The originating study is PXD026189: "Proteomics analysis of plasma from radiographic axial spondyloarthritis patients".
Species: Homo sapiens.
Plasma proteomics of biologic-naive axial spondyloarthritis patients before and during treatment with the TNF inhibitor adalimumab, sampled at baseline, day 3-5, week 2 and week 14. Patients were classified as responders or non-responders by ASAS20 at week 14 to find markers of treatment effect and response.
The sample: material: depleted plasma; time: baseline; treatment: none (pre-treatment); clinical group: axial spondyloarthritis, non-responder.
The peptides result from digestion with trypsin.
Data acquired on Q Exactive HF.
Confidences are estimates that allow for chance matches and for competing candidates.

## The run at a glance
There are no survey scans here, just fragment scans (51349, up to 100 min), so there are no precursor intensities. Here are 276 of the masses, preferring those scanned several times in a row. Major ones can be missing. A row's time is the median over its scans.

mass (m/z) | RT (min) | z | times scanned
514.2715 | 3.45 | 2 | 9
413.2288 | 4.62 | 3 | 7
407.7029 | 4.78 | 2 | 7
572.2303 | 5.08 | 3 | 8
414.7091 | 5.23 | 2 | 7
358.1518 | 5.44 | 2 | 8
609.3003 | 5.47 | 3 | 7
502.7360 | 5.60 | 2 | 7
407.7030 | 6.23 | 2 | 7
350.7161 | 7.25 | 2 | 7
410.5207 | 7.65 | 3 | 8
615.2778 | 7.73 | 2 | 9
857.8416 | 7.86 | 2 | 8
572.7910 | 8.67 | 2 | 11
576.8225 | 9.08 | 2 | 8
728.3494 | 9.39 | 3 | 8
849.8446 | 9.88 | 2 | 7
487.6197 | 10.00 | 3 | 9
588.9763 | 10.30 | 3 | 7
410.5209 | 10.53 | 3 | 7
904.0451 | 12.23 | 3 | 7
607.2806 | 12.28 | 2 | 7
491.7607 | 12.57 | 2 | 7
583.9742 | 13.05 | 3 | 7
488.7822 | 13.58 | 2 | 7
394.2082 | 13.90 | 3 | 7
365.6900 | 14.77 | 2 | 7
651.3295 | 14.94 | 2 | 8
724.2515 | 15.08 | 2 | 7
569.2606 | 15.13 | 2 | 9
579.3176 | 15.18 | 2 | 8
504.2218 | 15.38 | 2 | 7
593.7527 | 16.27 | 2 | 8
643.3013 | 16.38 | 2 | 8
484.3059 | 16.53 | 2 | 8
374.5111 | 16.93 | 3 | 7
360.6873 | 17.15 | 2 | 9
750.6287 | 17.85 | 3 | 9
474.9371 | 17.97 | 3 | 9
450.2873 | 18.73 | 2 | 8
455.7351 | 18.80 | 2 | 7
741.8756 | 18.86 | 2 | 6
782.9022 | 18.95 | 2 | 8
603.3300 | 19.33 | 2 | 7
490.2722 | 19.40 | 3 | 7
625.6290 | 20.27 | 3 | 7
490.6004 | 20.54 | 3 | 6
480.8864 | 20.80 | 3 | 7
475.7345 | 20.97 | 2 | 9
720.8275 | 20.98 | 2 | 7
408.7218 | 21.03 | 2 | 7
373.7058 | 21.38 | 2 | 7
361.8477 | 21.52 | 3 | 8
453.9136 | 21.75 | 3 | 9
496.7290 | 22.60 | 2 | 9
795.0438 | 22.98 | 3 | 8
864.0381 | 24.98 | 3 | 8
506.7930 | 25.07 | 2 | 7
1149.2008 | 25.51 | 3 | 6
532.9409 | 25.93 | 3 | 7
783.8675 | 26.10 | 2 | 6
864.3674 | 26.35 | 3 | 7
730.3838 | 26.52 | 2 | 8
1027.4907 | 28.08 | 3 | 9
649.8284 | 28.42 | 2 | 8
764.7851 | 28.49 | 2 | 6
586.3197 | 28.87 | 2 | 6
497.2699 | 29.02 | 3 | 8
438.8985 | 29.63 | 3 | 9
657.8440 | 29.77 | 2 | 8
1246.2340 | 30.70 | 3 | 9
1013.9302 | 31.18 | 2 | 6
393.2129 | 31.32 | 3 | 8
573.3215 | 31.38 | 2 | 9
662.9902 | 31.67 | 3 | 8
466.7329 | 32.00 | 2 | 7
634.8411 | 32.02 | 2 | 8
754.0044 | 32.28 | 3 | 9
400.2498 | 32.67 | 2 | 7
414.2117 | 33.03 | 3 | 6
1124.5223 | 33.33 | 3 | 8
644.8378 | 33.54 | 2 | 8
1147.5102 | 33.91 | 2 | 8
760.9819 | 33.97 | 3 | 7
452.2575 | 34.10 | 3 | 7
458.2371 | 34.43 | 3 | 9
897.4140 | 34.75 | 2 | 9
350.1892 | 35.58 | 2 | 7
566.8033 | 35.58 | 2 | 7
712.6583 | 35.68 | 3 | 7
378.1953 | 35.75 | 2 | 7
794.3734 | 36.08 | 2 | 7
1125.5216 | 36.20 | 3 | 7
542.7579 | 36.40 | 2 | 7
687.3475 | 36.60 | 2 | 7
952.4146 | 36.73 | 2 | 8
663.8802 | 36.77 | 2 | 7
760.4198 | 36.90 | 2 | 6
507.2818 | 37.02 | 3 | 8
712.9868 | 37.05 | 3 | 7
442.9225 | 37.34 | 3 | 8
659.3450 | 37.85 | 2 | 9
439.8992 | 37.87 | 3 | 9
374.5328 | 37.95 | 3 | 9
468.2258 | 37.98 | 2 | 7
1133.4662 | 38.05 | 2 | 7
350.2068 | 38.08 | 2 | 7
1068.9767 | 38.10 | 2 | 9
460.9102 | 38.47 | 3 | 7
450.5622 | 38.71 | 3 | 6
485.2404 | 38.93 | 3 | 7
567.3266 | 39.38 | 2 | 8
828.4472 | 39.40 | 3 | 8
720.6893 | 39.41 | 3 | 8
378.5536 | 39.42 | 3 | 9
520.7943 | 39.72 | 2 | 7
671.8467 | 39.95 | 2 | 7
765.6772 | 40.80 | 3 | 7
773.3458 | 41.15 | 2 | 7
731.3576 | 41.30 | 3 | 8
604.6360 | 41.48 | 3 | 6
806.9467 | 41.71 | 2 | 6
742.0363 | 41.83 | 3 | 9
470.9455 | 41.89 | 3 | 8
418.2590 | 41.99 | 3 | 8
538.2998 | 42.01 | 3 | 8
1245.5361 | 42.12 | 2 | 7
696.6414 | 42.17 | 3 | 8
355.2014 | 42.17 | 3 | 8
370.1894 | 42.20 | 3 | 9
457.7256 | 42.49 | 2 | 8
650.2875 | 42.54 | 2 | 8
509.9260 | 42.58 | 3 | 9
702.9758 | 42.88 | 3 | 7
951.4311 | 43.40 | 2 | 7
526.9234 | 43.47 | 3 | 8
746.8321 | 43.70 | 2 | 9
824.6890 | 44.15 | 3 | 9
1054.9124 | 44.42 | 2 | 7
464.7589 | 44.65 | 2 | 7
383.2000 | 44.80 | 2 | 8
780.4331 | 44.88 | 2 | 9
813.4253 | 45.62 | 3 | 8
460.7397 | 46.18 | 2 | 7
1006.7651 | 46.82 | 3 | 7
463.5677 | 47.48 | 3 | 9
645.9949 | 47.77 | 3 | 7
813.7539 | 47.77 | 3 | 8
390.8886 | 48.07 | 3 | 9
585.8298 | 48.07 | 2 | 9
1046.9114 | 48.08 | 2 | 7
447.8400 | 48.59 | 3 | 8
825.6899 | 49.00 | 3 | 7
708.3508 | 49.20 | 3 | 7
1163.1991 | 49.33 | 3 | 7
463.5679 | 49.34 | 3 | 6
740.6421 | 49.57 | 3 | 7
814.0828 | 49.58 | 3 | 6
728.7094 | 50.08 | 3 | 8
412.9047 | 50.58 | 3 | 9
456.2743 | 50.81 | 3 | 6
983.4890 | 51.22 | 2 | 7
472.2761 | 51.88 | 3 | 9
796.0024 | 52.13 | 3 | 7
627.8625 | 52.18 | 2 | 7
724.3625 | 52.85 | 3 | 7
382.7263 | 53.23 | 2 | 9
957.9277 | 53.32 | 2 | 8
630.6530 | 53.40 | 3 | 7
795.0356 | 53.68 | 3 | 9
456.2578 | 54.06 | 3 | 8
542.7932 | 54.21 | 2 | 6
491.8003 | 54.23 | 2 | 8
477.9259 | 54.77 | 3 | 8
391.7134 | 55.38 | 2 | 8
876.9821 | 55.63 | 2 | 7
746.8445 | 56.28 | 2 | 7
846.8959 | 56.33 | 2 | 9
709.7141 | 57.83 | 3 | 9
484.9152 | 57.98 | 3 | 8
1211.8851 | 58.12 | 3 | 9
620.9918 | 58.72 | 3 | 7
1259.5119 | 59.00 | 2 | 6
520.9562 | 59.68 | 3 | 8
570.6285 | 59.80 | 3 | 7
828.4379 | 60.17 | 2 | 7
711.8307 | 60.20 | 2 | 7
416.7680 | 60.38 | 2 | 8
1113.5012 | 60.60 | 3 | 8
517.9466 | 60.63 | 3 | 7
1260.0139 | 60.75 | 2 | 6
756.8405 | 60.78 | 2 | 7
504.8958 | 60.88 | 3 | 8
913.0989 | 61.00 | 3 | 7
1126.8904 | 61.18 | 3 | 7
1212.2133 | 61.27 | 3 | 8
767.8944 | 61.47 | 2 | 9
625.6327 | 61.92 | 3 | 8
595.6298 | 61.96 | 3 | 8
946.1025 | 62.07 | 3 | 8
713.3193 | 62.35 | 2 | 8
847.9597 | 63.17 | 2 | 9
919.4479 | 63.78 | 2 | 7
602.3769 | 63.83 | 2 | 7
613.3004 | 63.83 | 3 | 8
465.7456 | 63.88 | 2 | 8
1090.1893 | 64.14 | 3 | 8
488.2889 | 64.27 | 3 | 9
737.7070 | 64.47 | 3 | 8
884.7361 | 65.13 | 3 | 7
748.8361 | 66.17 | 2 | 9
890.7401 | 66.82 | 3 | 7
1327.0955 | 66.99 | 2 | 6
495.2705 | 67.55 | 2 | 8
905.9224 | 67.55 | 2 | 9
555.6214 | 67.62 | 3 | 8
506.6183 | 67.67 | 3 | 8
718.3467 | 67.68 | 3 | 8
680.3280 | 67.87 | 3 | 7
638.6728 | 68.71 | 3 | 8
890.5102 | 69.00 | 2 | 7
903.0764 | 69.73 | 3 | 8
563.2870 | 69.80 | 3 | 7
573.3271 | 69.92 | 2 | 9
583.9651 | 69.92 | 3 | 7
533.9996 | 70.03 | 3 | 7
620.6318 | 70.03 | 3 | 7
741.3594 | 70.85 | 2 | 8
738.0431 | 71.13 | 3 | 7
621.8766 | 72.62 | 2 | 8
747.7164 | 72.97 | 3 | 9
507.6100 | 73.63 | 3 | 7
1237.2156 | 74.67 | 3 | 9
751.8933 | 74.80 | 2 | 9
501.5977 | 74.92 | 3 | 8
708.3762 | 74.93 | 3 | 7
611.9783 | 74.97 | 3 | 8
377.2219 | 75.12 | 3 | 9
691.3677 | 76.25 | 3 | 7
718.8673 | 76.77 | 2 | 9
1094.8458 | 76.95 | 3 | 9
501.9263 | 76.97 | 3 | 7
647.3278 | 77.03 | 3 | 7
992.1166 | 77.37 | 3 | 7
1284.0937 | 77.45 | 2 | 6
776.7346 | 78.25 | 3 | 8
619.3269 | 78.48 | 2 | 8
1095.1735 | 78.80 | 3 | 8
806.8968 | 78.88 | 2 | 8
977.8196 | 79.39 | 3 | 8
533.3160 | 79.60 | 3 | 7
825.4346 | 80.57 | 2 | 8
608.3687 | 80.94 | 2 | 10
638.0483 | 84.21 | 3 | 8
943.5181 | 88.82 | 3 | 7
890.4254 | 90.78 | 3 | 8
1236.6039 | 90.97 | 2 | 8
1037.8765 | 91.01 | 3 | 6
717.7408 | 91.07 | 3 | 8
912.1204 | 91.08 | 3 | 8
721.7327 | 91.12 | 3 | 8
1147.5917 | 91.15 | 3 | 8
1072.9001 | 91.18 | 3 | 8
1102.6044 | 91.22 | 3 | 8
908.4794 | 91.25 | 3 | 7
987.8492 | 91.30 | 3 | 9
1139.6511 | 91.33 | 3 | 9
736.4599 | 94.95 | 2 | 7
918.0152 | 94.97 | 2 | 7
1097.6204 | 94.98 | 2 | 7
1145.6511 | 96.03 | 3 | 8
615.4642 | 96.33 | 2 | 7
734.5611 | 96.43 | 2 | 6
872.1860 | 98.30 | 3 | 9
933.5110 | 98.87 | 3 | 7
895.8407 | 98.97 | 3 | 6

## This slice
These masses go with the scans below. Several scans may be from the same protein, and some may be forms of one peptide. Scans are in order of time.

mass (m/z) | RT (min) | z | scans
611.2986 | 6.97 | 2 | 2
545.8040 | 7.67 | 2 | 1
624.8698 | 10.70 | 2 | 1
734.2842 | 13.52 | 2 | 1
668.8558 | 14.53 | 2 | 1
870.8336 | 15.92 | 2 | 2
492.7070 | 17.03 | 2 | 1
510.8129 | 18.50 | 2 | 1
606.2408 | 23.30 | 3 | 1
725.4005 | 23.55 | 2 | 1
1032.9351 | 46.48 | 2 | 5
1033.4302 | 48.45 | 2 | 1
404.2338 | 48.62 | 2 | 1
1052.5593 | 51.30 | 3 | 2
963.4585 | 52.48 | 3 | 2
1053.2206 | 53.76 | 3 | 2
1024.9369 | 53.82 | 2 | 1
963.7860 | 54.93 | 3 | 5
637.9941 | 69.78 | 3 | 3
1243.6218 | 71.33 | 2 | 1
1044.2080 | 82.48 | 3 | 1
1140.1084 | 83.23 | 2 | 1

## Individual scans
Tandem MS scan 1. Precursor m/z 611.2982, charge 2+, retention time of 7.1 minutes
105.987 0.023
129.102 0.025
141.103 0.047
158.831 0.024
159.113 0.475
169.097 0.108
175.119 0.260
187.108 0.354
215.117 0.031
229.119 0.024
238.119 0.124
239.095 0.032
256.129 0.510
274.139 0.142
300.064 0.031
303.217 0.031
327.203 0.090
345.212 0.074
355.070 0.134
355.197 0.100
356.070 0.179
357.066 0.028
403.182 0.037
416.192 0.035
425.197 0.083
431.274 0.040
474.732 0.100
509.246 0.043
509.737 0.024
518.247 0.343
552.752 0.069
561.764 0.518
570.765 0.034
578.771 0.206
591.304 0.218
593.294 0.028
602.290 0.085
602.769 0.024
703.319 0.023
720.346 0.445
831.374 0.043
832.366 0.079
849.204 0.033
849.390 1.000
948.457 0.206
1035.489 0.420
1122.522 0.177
Fragment annotation: {"159.113": "a2", "169.097": "b2-18", "175.119": "y1", "187.108": "b2", "229.119": "internal-VE", "256.129": "b3-18", "274.139": "b3", "303.217": "y2", "355.197": "b4-18", "403.182": "internal-SSVE", "416.192": "y6-18^2+", "425.197": "y6^2+", "431.274": "y3", "474.732": "y7^2+", "509.246": "y8-18^2+", "509.737": "y8-17^2+", "518.247": "y8^2+", "561.764": "y9^2+", "591.304": "y4", "602.290": "parent-18^2+", "703.319": "y5-17", "720.346": "y5", "831.374": "y6-18", "832.366": "y6-17", "849.390": "y6", "948.457": "y7", "1035.489": "y8", "1122.522": "y9"}
Top hit: VSSVEEC(+57.02)QKR, near certain, 99%
Protein: Plasma kallikrein (KLKB1, P03952)

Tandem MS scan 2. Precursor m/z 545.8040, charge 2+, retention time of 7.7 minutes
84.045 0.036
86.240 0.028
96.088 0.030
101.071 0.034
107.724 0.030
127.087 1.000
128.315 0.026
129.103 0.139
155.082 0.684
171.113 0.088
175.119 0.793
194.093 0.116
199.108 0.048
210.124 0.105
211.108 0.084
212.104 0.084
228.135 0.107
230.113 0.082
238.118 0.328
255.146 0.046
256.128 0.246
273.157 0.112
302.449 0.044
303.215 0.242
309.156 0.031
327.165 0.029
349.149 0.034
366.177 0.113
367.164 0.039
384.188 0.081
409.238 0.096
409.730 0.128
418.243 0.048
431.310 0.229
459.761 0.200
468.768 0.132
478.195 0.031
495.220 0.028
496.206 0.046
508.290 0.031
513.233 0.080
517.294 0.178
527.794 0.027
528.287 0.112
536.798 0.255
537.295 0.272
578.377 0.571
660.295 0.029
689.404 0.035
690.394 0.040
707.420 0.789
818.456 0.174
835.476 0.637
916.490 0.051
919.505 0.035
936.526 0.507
Fragment annotation: {"84.045": "imm E-18", "101.071": "imm Q", "127.087": "a2", "155.082": "b2", "171.113": "internal-PT-28", "175.119": "y1", "199.108": "internal-PT", "212.104": "internal-TQ-18", "228.135": "a3", "230.113": "internal-TQ", "238.118": "b3-18", "256.128": "b3", "303.215": "y2", "309.156": "internal-PTQ-18", "327.165": "internal-PTQ", "366.177": "b4-18", "367.164": "b4-17", "384.188": "b4", "409.238": "y6-18^2+", "409.730": "y6-17^2+", "418.243": "y6^2+", "431.310": "y3", "459.761": "y7-18^2+", "468.768": "y7^2+", "495.220": "b5-18", "496.206": "b5-17", "508.290": "y8-18^2+", "513.233": "b5", "517.294": "y8^2+", "536.798": "parent-18^2+", "537.295": "parent-17^2+", "578.377": "y4", "660.295": "b6", "689.404": "y5-18", "690.394": "y5-17", "707.420": "y5", "818.456": "y6-17", "835.476": "y6", "916.490": "b8", "919.505": "y7-17", "936.526": "y7"}
Top hit: GPTQEFKKR, near certain, 99%
Protein: Alpha-2-macroglobulin (A2M, P01023)

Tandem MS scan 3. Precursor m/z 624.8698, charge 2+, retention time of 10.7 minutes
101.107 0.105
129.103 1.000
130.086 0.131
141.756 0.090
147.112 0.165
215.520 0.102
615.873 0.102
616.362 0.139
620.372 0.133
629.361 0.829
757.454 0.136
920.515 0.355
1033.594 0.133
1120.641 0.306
Fragment annotation: {"101.107": "a1", "129.103": "y1-18", "130.086": "y1-17", "147.112": "y1", "616.362": "parent-17^2+", "620.372": "b5", "629.361": "y6", "757.454": "y7", "920.515": "y8", "1033.594": "y9", "1120.641": "y10"}
Top hit: KSIYKPGQTVK, near certain, 99%
Protein: Alpha-2-macroglobulin (A2M, P01023)

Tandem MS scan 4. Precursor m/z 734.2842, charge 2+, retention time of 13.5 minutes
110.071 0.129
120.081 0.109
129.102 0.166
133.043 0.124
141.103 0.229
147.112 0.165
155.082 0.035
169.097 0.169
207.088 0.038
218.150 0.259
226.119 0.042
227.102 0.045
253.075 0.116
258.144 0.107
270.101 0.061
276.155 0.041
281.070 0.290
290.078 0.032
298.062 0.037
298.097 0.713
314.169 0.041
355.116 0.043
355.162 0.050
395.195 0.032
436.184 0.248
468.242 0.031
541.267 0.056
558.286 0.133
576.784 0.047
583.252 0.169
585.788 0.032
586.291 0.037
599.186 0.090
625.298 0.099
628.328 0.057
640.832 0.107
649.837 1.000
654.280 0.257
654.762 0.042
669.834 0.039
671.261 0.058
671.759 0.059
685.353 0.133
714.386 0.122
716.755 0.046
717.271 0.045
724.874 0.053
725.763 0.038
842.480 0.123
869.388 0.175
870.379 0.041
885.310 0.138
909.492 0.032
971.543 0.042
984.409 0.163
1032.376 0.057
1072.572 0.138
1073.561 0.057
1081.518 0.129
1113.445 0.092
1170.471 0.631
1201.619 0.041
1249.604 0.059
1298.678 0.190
Fragment annotation: {"110.071": "imm H", "120.081": "imm F", "129.102": "y1-18", "133.043": "a1", "147.112": "y1", "258.144": "y2-18", "270.101": "a2", "276.155": "y2", "290.078": "internal-C(+57.02)E", "298.097": "b2", "355.116": "b3", "436.184": "y3", "583.252": "y4", "599.186": "b5", "654.280": "y5", "725.763": "parent-17^2+", "869.388": "y7", "885.310": "b8", "984.409": "y8", "1032.376": "b9", "1113.445": "y9", "1170.471": "y10"}
Top hit: C(+57.02)HGEDSQAFC(+57.02)EK, near certain, 99%
Protein: Alpha-2-macroglobulin (A2M, P01023)

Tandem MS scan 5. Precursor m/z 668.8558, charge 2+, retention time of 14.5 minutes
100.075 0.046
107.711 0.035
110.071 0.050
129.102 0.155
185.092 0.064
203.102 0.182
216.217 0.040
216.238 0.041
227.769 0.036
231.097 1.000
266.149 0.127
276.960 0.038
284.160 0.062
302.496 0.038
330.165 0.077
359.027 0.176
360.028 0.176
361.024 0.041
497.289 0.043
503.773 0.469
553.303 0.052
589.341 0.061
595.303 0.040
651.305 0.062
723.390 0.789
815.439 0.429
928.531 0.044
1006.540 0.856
Fragment annotation: none
Top hit: none found

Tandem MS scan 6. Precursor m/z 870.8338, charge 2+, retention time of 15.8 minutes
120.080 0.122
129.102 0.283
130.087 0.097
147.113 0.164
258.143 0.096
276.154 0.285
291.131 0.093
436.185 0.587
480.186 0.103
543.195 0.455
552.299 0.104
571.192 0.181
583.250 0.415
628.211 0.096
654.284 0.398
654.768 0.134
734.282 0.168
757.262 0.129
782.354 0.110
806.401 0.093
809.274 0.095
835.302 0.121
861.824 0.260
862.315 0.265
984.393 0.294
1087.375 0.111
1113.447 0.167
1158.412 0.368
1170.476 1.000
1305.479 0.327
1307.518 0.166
Against scan 4, the neutral mass is about 273.10 Da heavier. Shared peaks include that scan's y1, y2, y3, y4, y5, y8, y9 and y10. Shifted by that mass: that scan's b2 to 571.192 (b5 here), b3 to 628.211 (b6 here), b8 to 1158.412 (b11 here), b9 to 1305.479 (b12 here).
Fragment annotation: {"120.080": "imm F", "129.102": "y1-18", "130.087": "y1-17", "147.113": "y1", "258.143": "y2-18", "276.154": "y2", "436.185": "y3", "543.195": "a5", "571.192": "b5", "583.250": "y4", "628.211": "b6", "654.284": "y5", "734.282": "y12^2+", "757.262": "b7", "782.354": "y6", "835.302": "y14^2+", "861.824": "parent-18^2+", "862.315": "parent-17^2+", "984.393": "y8", "1087.375": "b10", "1113.447": "y9", "1158.412": "b11", "1170.476": "y10", "1305.479": "b12", "1307.518": "y11"}
Top hit: ASDC(+57.02)HGEDSQAFC(+57.02)EK, near certain, 99%
Protein: Alpha-2-macroglobulin (A2M, P01023)

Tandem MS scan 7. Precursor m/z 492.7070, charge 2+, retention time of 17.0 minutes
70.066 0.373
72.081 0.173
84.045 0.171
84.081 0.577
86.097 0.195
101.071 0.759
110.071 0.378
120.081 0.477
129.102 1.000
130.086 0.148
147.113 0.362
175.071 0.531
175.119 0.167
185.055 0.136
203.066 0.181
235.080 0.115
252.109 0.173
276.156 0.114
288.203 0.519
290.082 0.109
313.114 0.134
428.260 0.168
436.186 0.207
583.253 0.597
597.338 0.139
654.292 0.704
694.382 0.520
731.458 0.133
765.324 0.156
Relative to scan 4, the neutral mass is about 483.15 Da lighter. The peaks in common include scan 4's y1, y2, y3, y4 and y5.
Fragment annotation: {"84.045": "imm E-18", "84.081": "imm K-17", "101.071": "imm Q", "120.081": "imm F", "129.102": "y1-18", "130.086": "y1-17", "147.113": "y1", "175.071": "a2", "185.055": "b2-18", "203.066": "b2", "276.156": "y2", "313.114": "b3-18", "436.186": "y3", "583.253": "y4", "654.292": "y5", "765.324": "y6-17"}
Top hit: DSQAFC(+57.02)EK, near certain, 99%
Protein: Alpha-2-macroglobulin (A2M, P01023)

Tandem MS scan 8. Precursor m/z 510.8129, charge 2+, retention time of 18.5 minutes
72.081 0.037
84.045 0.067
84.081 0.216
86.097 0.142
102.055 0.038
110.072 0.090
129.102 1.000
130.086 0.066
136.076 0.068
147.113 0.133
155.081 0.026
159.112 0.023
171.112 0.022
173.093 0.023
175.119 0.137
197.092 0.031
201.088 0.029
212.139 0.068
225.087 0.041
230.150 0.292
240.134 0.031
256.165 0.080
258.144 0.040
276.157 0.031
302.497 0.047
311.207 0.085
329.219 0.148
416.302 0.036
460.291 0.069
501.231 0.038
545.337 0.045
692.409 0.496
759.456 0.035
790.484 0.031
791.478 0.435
Fragment annotation: {"72.081": "imm V", "84.081": "imm K-17", "86.097": "imm L/I", "175.119": "y1", "212.139": "b2-18", "230.150": "b2", "311.207": "b3-18", "329.219": "b3", "416.302": "y3", "460.291": "y7^2+", "545.337": "y4", "692.409": "y5", "791.478": "y6"}
Top hit: TKVFQ(+0.98)LKR, near certain, 98%
Protein: Alpha-2-macroglobulin (A2M, P01023)

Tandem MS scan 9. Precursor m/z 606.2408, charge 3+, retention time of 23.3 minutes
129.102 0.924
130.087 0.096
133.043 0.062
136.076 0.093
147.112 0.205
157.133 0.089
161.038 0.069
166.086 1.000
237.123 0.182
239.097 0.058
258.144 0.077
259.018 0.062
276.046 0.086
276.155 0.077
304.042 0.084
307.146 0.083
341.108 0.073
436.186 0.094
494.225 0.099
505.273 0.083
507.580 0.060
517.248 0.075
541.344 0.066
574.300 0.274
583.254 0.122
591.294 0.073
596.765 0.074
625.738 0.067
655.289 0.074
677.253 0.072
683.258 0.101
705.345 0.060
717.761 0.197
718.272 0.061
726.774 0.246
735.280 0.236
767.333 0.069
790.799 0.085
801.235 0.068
Fragment annotation: {"133.043": "imm C(cam)", "136.076": "imm Y", "166.086": "y1", "237.123": "y2", "494.225": "b4", "625.738": "b11^2+", "683.258": "b12^2+", "717.761": "b13-18^2+", "726.774": "b13^2+", "735.280": "y7-18", "767.333": "b7", "790.799": "b14^2+"}
Top hit: KYSDASDC(+57.02)HGEDSQAF, very likely, 90%
Protein: Alpha-2-macroglobulin (A2M, P01023)

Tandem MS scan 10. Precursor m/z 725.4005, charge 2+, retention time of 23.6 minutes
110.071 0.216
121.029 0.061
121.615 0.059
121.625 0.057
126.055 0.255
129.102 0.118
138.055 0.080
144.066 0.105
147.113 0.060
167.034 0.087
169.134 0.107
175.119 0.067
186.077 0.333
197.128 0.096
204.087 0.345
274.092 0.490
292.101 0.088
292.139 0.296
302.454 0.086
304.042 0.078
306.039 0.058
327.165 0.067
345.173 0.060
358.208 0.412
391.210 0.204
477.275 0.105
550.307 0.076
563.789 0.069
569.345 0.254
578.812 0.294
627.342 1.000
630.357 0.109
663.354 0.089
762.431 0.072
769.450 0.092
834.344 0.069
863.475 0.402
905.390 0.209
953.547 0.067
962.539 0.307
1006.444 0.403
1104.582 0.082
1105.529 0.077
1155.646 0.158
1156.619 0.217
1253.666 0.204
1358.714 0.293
Fragment annotation: {"110.071": "imm H", "129.102": "y1-18", "147.113": "y1", "169.134": "a2", "197.128": "b2", "292.139": "internal-PGH", "391.210": "internal-VPGH", "550.307": "y9^2+", "578.812": "y10^2+", "627.342": "y11^2+", "663.354": "y5", "762.431": "y6", "769.450": "b8-18", "863.475": "y7", "962.539": "y8", "1156.619": "y10", "1253.666": "y11"}
Top hit: PVPGHVTVSIC(+57.02)RK, near certain, 99%
Protein: Alpha-2-macroglobulin (A2M, P01023)

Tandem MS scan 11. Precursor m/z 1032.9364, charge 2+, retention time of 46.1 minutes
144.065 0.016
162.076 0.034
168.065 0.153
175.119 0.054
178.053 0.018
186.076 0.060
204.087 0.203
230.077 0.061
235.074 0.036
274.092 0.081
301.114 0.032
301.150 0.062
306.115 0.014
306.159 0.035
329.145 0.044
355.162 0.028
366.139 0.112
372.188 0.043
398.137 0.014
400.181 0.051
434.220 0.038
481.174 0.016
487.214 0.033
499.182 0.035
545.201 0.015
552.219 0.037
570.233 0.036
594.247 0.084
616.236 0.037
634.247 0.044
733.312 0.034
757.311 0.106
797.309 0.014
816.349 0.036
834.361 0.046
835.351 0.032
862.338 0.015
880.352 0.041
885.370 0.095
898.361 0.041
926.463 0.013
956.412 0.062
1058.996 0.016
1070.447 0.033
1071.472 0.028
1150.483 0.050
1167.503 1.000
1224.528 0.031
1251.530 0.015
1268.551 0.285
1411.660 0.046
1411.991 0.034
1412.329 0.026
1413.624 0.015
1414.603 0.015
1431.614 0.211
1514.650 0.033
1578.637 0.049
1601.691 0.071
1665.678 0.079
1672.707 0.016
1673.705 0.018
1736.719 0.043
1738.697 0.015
Fragment annotation: {"175.119": "y1", "230.077": "b3", "235.074": "internal-SM(+15.99)", "301.150": "a4", "306.159": "y2", "329.145": "b4", "372.188": "a5", "398.137": "internal-SM(+15.99)Y", "400.181": "b5", "434.220": "y3", "487.214": "b6", "499.182": "internal-SM(+15.99)YT", "594.247": "y4", "616.236": "b7-18", "634.247": "b7", "733.312": "b8-64", "757.311": "y5", "797.309": "b8", "834.361": "b9-64", "880.352": "b9-18", "885.370": "y6", "898.361": "b9", "956.412": "y7", "1070.447": "y8", "1150.483": "y9-17", "1167.503": "y9", "1251.530": "y10-17", "1268.551": "y10", "1431.614": "y11", "1514.650": "y12-64", "1578.637": "y12", "1601.691": "y13-64", "1665.678": "y13", "1736.719": "y14"}
Top hit: GGDVASM(+15.99)YTPNAQYC(+57.02)QMR, near certain, 99%
Protein: Plasma kallikrein (KLKB1, P03952)

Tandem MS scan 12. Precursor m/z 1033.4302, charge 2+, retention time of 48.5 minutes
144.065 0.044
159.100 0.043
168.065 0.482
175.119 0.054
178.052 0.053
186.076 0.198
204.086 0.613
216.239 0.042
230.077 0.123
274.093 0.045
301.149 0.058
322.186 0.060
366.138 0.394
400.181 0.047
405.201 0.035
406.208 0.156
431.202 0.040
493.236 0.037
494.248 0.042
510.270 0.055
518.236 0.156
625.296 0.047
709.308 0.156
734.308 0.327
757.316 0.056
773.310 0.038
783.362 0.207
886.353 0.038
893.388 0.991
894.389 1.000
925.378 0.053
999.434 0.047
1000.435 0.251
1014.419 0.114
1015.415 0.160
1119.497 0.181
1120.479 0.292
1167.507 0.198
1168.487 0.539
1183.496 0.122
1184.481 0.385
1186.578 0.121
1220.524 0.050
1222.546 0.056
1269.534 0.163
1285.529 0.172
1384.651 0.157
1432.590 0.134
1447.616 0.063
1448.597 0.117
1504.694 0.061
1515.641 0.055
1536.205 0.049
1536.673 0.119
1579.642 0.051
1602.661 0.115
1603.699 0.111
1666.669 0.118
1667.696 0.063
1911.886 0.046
Against scan 11, this peptide measures about 0.99 Da heavier. The peaks in common include that scan's b3, b5, y1 and y5. Moved by the same mass: that scan's y6 to 886.353, y9 to 1168.487, y10 to 1269.534, y11 to 1432.590, y12 to 1579.642.
Fragment annotation: {"175.119": "y1", "230.077": "b3", "400.181": "b5", "757.316": "y5", "886.353": "y6", "1168.487": "y9", "1269.534": "y10", "1432.590": "y11", "1515.641": "y12-64", "1579.642": "y12", "1602.661": "y13-64", "1666.669": "y13"}
Top hit: GGDVASM(+15.99)YTPNAQ(+0.98)YC(+57.02)QMR, likely, 75%; else GGDVASM(+15.99)YTPN(+0.98)AQYC(+57.02)QMR, long shot, 10%
Protein: Plasma kallikrein (KLKB1, P03952)

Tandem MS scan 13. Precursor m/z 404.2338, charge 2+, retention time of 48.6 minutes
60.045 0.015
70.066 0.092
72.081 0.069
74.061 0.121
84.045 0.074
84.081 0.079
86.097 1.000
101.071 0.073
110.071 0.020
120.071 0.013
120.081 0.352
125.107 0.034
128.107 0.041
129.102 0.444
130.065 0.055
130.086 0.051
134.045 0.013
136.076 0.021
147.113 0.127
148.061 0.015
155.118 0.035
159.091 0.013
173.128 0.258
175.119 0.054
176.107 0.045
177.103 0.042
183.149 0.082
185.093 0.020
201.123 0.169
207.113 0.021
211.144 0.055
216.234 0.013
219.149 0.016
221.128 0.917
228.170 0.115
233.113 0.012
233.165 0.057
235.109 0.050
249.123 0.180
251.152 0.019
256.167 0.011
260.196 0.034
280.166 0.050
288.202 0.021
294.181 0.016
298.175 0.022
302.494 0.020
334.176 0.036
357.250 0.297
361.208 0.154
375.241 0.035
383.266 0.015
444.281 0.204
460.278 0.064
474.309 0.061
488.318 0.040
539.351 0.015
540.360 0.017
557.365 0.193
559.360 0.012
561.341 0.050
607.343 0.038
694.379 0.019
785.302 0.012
Fragment annotation: {"60.045": "imm S", "72.081": "imm V", "84.081": "imm K-17", "86.097": "imm L/I", "120.081": "imm F", "134.045": "y1", "173.128": "a2", "201.123": "b2", "233.113": "y2", "334.176": "internal-SFV", "361.208": "y3", "375.241": "internal-FVK", "460.278": "y4", "474.309": "internal-FVKV", "607.343": "y5", "694.379": "y6"}
Top hit: LSFVKVD, very likely, 90%
Protein: Alpha-2-macroglobulin (A2M, P01023)

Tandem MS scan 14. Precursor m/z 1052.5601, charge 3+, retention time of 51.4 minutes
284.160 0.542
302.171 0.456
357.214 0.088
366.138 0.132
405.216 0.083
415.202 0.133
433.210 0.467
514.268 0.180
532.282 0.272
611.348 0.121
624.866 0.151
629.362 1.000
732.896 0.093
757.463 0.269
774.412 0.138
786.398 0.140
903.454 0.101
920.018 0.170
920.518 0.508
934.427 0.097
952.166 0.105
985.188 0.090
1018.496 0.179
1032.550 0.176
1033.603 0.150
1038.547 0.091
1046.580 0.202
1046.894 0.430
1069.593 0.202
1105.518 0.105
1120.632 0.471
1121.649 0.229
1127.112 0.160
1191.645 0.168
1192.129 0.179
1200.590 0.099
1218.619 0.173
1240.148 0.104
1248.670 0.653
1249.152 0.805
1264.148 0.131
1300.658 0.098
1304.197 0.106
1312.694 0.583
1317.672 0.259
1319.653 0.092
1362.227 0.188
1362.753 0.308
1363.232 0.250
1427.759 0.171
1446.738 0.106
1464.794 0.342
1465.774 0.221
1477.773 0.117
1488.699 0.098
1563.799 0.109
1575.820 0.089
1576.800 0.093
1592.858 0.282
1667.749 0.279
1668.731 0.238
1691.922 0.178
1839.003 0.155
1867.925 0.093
Relative to scan 3, the neutral mass is about 1906.93 Da heavier. Shared peaks include that scan's y6, y7, y8, y9 and y10.
Fragment annotation: {"284.160": "b3-18", "302.171": "b3", "405.216": "a4", "415.202": "b4-18", "433.210": "b4", "514.268": "b5-18", "532.282": "b5", "611.348": "y6-18", "624.866": "y11^2+", "629.362": "y6", "732.896": "y13^2+", "757.463": "y7", "774.412": "b7", "903.454": "b8", "920.018": "y16^2+", "920.518": "y8", "952.166": "y25^3+", "985.188": "y26^3+", "1018.496": "b9", "1033.603": "y9", "1046.894": "parent-17^3+", "1069.593": "y19^2+", "1105.518": "b10", "1120.632": "y10", "1127.112": "y20^2+", "1191.645": "y21^2+", "1200.590": "b11-18", "1218.619": "b11", "1240.148": "y22-17^2+", "1248.670": "y22^2+", "1264.148": "b22^2+", "1300.658": "b12-17", "1304.197": "b23-17^2+", "1312.694": "b23^2+", "1317.672": "b12", "1362.227": "y24^2+", "1427.759": "y25^2+", "1446.738": "b13-18", "1464.794": "y13", "1563.799": "b14", "1575.820": "y14-17", "1592.858": "y14", "1691.922": "y15", "1839.003": "y16"}
Top hit: TTVMVKNEDSLVFVQTDKSIYKPGQTVK, near certain, 99%
Protein: Alpha-2-macroglobulin (A2M, P01023)

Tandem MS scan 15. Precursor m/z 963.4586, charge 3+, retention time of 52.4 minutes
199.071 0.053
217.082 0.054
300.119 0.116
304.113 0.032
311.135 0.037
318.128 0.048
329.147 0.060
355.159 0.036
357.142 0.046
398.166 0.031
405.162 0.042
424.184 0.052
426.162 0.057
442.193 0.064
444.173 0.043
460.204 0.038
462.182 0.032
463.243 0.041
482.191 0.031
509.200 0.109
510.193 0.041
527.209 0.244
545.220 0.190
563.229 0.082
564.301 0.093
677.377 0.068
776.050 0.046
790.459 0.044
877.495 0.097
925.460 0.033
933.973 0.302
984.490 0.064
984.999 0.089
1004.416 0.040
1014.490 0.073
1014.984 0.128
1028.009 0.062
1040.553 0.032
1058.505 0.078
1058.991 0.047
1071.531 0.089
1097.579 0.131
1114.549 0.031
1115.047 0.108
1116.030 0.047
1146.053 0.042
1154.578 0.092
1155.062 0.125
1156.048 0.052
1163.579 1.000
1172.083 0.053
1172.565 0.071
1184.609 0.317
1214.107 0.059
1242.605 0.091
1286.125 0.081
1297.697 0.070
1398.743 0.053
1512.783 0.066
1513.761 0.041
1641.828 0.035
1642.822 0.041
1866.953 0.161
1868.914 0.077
Fragment annotation: {"199.071": "internal-SE-18", "217.082": "internal-SE", "300.119": "b3-18", "304.113": "internal-SES", "318.128": "b3", "355.159": "internal-PQE", "405.162": "b4", "444.173": "b5-18", "460.204": "internal-PSSST", "462.182": "b5", "463.243": "y3", "545.220": "b6-18", "563.229": "b6", "564.301": "y4", "677.377": "y5", "790.459": "y6", "877.495": "y7", "925.460": "y16-17^2+", "933.973": "y16^2+", "984.490": "y17^2+", "984.999": "y17^2+ 13C", "1004.416": "b11-18", "1028.009": "y18^2+", "1040.553": "y8", "1071.531": "y19^2+", "1097.579": "y9", "1115.047": "y20^2+", "1154.578": "y21-18^2+", "1155.062": "y21-17^2+", "1163.579": "y21^2+", "1184.609": "y10", "1214.107": "y22^2+", "1242.605": "y23^2+", "1286.125": "y24^2+", "1297.697": "y11", "1398.743": "y12", "1512.783": "y13", "1641.828": "y14", "1642.822": "y14 13C", "1866.953": "y16"}
Top hit: TSESGTPSSSTPQENTISGYSLLTC(+57.02)KR, near certain, 99%
Protein: Plasma kallikrein (KLKB1, P03952)

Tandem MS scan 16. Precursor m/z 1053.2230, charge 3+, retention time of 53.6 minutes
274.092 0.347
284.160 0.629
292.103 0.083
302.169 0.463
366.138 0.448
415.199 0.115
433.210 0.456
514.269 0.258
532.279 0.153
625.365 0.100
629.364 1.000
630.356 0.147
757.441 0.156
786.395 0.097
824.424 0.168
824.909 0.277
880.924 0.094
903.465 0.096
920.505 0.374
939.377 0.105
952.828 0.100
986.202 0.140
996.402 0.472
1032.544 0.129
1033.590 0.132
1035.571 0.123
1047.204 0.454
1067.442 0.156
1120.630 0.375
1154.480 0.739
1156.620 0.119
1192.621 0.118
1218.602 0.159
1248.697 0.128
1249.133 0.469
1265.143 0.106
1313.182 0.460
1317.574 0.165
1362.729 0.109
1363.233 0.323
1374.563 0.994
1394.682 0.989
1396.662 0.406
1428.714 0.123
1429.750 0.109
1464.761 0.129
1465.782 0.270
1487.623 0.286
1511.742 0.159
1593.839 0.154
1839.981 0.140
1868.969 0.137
Fragment annotation: {"284.160": "b3-18", "302.169": "b3", "415.199": "b4-18", "433.210": "b4", "514.269": "b5-18", "532.279": "b5", "629.364": "y6", "903.465": "b8", "920.505": "y8", "1033.590": "y9", "1047.204": "parent-17^3+", "1120.630": "y10", "1218.602": "b11", "1249.133": "y22^2+", "1313.182": "b23^2+", "1362.729": "y24^2+", "1363.233": "y24^2+ 13C", "1464.761": "b13", "1593.839": "y14", "1839.981": "y16"}
Top hit: TTVMVKNEDSLVFVQ(+0.98)TDKSIYKPGQTVK isolated at M+1, very likely, 90%
Protein: Alpha-2-macroglobulin (A2M, P01023)

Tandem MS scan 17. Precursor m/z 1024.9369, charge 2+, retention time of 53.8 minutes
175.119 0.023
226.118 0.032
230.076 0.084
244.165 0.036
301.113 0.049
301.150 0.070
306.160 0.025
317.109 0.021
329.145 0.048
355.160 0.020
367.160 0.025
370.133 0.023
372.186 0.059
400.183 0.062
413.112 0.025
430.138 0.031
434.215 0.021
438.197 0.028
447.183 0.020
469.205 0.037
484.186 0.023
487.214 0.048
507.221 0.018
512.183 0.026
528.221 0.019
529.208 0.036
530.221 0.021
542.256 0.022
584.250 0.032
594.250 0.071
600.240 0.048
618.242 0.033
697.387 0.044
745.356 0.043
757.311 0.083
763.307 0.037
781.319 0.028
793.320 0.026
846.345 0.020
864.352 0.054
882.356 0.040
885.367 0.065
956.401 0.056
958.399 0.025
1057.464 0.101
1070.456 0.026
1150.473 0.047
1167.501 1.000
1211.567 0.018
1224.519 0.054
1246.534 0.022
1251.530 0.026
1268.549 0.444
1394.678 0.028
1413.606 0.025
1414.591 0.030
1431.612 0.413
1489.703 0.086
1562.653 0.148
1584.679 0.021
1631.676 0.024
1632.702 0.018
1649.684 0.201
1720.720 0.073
Compared with scan 11, this peptide measures about 16.00 Da lighter. Recurring here: that scan's y4, y5, y6, y7, y8, y9, y10 and y11. Shifted by that mass: scan 11's b8 to 781.319, b9 to 882.356, y12 to 1562.653, y13 to 1649.684, y14 to 1720.720.
Fragment annotation: {"175.119": "y1", "230.076": "b3", "301.150": "a4", "306.160": "y2", "329.145": "b4", "372.186": "a5", "400.183": "b5", "434.215": "y3", "469.205": "b6-18", "487.214": "b6", "584.250": "y9^2+", "594.250": "y4", "600.240": "b7-18", "757.311": "y5", "763.307": "b8-18", "781.319": "b8", "864.352": "b9-18", "882.356": "b9", "885.367": "y6", "956.401": "y7", "1070.456": "y8", "1150.473": "y9-17", "1167.501": "y9", "1251.530": "y10-17", "1268.549": "y10", "1413.606": "y11-18", "1414.591": "y11-17", "1431.612": "y11", "1562.653": "y12", "1631.676": "y13-18", "1649.684": "y13", "1720.720": "y14"}
Top hit: GGDVASMYTPNAQYC(+57.02)QMR, near certain, 99%
Protein: Plasma kallikrein (KLKB1, P03952)

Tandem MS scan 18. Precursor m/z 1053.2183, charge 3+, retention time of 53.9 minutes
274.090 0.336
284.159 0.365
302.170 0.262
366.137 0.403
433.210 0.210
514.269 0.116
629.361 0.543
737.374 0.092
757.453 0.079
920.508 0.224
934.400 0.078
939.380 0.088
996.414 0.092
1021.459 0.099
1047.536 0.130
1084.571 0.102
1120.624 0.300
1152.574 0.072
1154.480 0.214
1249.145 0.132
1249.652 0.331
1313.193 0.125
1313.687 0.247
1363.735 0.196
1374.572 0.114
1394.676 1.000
Fragment annotation: {"284.159": "b3-18", "302.170": "b3", "433.210": "b4", "514.269": "b5-18", "629.361": "y6", "757.453": "y7", "920.508": "y8", "1120.624": "y10", "1249.145": "y22^2+", "1249.652": "y22^2+ 13C", "1313.193": "b23^2+", "1313.687": "b23^2+ 13C", "1363.735": "y12"}
Top hit: TTVMVKN(+0.98)EDSLVFVQTDKSIYKPGQTVK isolated at M+1, likely, 65%; else TTVMVKNEDSLVFVQ(+0.98)TDKSIYKPGQTVK isolated at M+1, long shot, 15%; else TTVMVKN(+0.98)EDSLVFVQ(+0.98)TDKSIYKPGQTVK, long shot, 5%
Protein: Alpha-2-macroglobulin (A2M, P01023)

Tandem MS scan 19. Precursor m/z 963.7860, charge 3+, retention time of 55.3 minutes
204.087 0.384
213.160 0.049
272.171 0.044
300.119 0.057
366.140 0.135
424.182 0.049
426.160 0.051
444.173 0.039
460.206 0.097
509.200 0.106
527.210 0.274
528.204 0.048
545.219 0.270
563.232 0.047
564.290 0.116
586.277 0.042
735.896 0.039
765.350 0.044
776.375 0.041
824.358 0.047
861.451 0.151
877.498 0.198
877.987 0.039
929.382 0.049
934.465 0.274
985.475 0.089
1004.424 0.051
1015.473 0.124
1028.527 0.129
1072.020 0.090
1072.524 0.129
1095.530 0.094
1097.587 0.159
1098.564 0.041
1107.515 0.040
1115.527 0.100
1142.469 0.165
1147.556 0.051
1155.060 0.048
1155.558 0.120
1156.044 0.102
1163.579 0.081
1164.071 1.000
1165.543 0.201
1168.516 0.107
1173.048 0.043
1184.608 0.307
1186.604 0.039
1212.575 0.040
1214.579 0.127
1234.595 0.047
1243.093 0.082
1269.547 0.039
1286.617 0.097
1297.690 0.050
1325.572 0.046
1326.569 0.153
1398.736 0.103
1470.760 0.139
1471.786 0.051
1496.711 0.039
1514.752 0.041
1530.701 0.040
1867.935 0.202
Relative to scan 15, this peptide measures about 0.98 Da heavier. The peaks in common include scan 15's b6, y4, y7, y9, y10, y11 and y12. Moved by the same mass, divided by the ion's charge: that scan's y16 to 1867.935, y16^2+ to 934.465, y19^2+ to 1072.020, y20^2+ to 1115.527, y21^2+ to 1164.071.
Fragment annotation: {"300.119": "b3-18", "444.173": "b5-18", "460.206": "internal-PSSST", "545.219": "b6-18", "563.232": "b6", "564.290": "y4", "877.498": "y7", "934.465": "y16^2+", "1004.424": "b11-18", "1072.020": "y19^2+", "1072.524": "y19^2+ 13C", "1097.587": "y9", "1115.527": "y20^2+", "1155.060": "y21-18^2+", "1155.558": "y21-17^2+", "1164.071": "y21^2+", "1184.608": "y10", "1214.579": "y22^2+", "1234.595": "y23-17^2+", "1243.093": "y23^2+", "1286.617": "y24^2+", "1297.690": "y11", "1398.736": "y12", "1867.935": "y16"}
Top hit: TSESGTPSSSTPQ(+0.98)ENTISGYSLLTC(+57.02)KR, toss-up, 55%; else TSESGTPSSSTPQEN(+0.98)TISGYSLLTC(+57.02)KR, toss-up, 40%
Protein: Plasma kallikrein (KLKB1, P03952)

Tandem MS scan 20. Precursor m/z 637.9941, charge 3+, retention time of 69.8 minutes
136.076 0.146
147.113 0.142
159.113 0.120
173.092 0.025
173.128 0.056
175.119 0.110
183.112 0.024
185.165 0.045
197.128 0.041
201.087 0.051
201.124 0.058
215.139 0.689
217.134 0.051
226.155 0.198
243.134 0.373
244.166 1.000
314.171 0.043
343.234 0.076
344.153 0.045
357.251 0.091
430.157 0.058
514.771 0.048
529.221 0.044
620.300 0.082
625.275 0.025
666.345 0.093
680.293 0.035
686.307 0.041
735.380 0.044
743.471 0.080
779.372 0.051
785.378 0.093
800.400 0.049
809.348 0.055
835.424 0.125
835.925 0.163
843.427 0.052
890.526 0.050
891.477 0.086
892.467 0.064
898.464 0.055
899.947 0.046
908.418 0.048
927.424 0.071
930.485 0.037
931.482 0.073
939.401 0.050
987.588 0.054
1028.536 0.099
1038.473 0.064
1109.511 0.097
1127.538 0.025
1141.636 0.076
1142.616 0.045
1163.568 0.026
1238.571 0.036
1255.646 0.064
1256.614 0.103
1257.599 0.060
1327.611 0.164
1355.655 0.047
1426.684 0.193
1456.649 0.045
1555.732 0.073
Fragment annotation: {"147.113": "y1", "173.092": "internal-EA-28", "197.128": "internal-VP", "201.087": "internal-EA", "215.139": "a2", "226.155": "y2-18", "243.134": "b2", "244.166": "y2", "314.171": "b3", "343.234": "y3", "430.157": "internal-AEND", "514.771": "y9^2+", "735.380": "y13^2+", "785.378": "b14^2+", "835.424": "y15^2+", "835.925": "y15^2+ 13C", "891.477": "y8", "899.947": "y16^2+", "1028.536": "y9"}
Top hit: LEAENDVLHC(+57.02)VAFAVPK, near certain, 99%
Protein: Alpha-2-macroglobulin (A2M, P01023)

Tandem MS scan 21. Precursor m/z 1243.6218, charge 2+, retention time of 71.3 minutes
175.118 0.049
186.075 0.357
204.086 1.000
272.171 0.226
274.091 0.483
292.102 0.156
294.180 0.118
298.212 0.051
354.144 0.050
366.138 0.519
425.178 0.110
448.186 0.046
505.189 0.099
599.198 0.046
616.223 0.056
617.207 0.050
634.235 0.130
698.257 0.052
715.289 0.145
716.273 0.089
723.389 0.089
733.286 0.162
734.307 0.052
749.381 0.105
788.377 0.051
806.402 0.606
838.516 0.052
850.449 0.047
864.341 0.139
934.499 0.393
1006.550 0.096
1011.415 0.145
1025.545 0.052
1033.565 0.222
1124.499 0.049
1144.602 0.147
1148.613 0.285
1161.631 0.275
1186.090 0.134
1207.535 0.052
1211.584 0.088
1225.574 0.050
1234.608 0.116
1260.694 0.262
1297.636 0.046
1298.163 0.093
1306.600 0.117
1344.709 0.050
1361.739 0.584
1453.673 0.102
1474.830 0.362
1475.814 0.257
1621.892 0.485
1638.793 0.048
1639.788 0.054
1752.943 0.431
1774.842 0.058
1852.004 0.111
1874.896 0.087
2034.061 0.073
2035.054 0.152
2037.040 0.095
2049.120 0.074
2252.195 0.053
Fragment annotation: {"294.180": "y2", "505.189": "b5", "616.223": "b6-18", "617.207": "b6-17", "634.235": "b6", "715.289": "b7-18", "716.273": "b7-17", "749.381": "y6", "806.402": "y7", "864.341": "b8", "934.499": "y8", "1011.415": "b9", "1033.565": "y9", "1124.499": "b10", "1144.602": "y10-17", "1161.631": "y10", "1207.535": "b11-18", "1234.608": "parent-17^2+", "1260.694": "y11", "1306.600": "b12-18", "1344.709": "y12-17", "1361.739": "y12", "1474.830": "y13", "1621.892": "y14", "1752.943": "y15", "1852.004": "y16"}
Top hit: SSSNEEVMFLTVQVKGPTQEFK isolated at M+1, near certain, 99%
Protein: Alpha-2-macroglobulin (A2M, P01023)

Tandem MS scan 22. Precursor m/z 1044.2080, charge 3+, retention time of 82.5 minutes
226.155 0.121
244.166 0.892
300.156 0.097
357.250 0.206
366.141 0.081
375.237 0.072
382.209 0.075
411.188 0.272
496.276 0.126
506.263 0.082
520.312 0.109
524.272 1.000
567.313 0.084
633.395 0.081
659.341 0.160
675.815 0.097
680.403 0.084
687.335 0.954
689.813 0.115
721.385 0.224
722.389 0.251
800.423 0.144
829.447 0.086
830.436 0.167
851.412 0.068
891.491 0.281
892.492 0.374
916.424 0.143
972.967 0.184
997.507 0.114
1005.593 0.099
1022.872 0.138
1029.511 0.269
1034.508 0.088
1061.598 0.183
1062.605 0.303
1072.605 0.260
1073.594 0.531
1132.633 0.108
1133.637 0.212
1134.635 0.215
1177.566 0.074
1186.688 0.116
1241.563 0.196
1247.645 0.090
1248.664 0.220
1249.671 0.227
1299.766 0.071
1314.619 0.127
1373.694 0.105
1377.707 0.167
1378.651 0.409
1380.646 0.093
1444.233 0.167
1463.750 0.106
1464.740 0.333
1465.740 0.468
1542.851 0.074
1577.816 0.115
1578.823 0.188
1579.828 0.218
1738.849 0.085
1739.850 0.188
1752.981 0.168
Fragment annotation: {"226.155": "y2-18", "244.166": "y2", "567.313": "internal-PLNEL", "680.403": "internal-PLNELI", "689.813": "b11^2+", "851.412": "b7", "916.424": "b15^2+", "972.967": "b16^2+", "1022.872": "parent-64^3+", "1029.511": "b17^2+", "1073.594": "y9", "1177.566": "b10-64", "1186.688": "y10", "1241.563": "b10", "1299.766": "y11", "1314.619": "b11-64", "1377.707": "b23-18^2+", "1444.233": "b24^2+", "1542.851": "y13", "1752.981": "y15"}
Top hit: FRVVSM(+15.99)DENFHPLNELIPLVYIQ(+0.98)DPK, likely, 80%
Protein: Alpha-2-macroglobulin (A2M, P01023), if the peptide is right

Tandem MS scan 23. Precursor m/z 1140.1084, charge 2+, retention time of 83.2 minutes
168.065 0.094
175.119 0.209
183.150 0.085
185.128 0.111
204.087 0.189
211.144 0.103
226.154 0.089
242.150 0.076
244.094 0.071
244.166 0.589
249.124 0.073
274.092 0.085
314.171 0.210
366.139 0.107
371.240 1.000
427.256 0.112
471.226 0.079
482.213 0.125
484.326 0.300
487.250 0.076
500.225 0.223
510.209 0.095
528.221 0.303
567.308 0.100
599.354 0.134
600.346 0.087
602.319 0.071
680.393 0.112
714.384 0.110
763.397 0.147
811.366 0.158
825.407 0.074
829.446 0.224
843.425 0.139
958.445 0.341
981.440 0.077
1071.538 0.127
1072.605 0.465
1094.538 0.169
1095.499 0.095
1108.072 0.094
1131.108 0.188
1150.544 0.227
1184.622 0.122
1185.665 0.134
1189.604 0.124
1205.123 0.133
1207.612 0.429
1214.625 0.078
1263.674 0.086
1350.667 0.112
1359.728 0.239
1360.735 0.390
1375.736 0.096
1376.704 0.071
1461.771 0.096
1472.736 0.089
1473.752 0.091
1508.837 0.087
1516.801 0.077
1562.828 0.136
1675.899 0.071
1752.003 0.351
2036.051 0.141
Fragment annotation: {"226.154": "y2-18", "244.094": "b2", "244.166": "y2", "487.250": "y4", "500.225": "a4", "510.209": "b4-18", "528.221": "b4", "600.346": "y5", "763.397": "y6", "981.440": "b8", "1072.605": "y9", "1094.538": "b9", "1131.108": "parent-18^2+", "1189.604": "b10-18", "1207.612": "b10", "1516.801": "b13", "1752.003": "y15", "2036.051": "b17"}
Top hit: ENFHPLNELIPLVYIQDPK, near certain, 99%
Protein: Alpha-2-macroglobulin (A2M, P01023)

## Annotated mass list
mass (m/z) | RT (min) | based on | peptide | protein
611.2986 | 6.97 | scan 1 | VSSVEEC(+57.02)QKR | KLKB1
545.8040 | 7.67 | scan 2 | GPTQEFKKR | A2M
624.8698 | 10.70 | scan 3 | KSIYKPGQTVK | A2M
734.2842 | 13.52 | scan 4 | C(+57.02)HGEDSQAFC(+57.02)EK | A2M
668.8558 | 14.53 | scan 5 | no label | -
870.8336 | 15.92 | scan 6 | ASDC(+57.02)HGEDSQAFC(+57.02)EK | A2M
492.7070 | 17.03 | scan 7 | DSQAFC(+57.02)EK | A2M
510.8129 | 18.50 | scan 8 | TKVFQ(+0.98)LKR | A2M
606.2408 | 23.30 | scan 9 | KYSDASDC(+57.02)HGEDSQAF | A2M
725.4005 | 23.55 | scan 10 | PVPGHVTVSIC(+57.02)RK | A2M
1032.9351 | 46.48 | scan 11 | GGDVASM(+15.99)YTPNAQYC(+57.02)QMR | KLKB1
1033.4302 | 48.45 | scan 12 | GGDVASM(+15.99)YTPNAQ(+0.98)YC(+57.02)QMR (site uncertain) | KLKB1
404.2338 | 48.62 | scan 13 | LSFVKVD | A2M
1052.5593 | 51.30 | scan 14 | TTVMVKNEDSLVFVQTDKSIYKPGQTVK | A2M
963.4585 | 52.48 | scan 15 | TSESGTPSSSTPQENTISGYSLLTC(+57.02)KR | KLKB1
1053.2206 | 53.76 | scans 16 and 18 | TTVMVKNEDSLVFVQ(+0.98)TDKSIYKPGQTVK isolated at M+1 | A2M
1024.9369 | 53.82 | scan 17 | GGDVASMYTPNAQYC(+57.02)QMR | KLKB1
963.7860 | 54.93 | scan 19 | TSESGTPSSSTPQ(+0.98)ENTISGYSLLTC(+57.02)KR (site uncertain) | KLKB1
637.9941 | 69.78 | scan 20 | LEAENDVLHC(+57.02)VAFAVPK | A2M
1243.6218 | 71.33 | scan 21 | SSSNEEVMFLTVQVKGPTQEFK isolated at M+1 | A2M
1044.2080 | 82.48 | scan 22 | FRVVSM(+15.99)DENFHPLNELIPLVYIQ(+0.98)DPK (uncertain) | A2M, if the peptide is right
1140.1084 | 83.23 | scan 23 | ENFHPLNELIPLVYIQDPK | A2M

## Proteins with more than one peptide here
- Scans 1, 11, 12, 15, 17 and 19: 3 peptides of Plasma kallikrein (KLKB1, P03952). These scans cover residues 33-50, 131-140 and 260-286 of its 638 residues.
- Scans 2, 3, 4, 6, 7, 8, 9, 10, 13, 14, 16, 18, 20, 21 and 23: 13 peptides of Alpha-2-macroglobulin (A2M, P01023). These scans cover residues 77-145, 153-171, 259-289, 306-313 and 350-356 of its 1474 residues. Scan 22 may belong here too.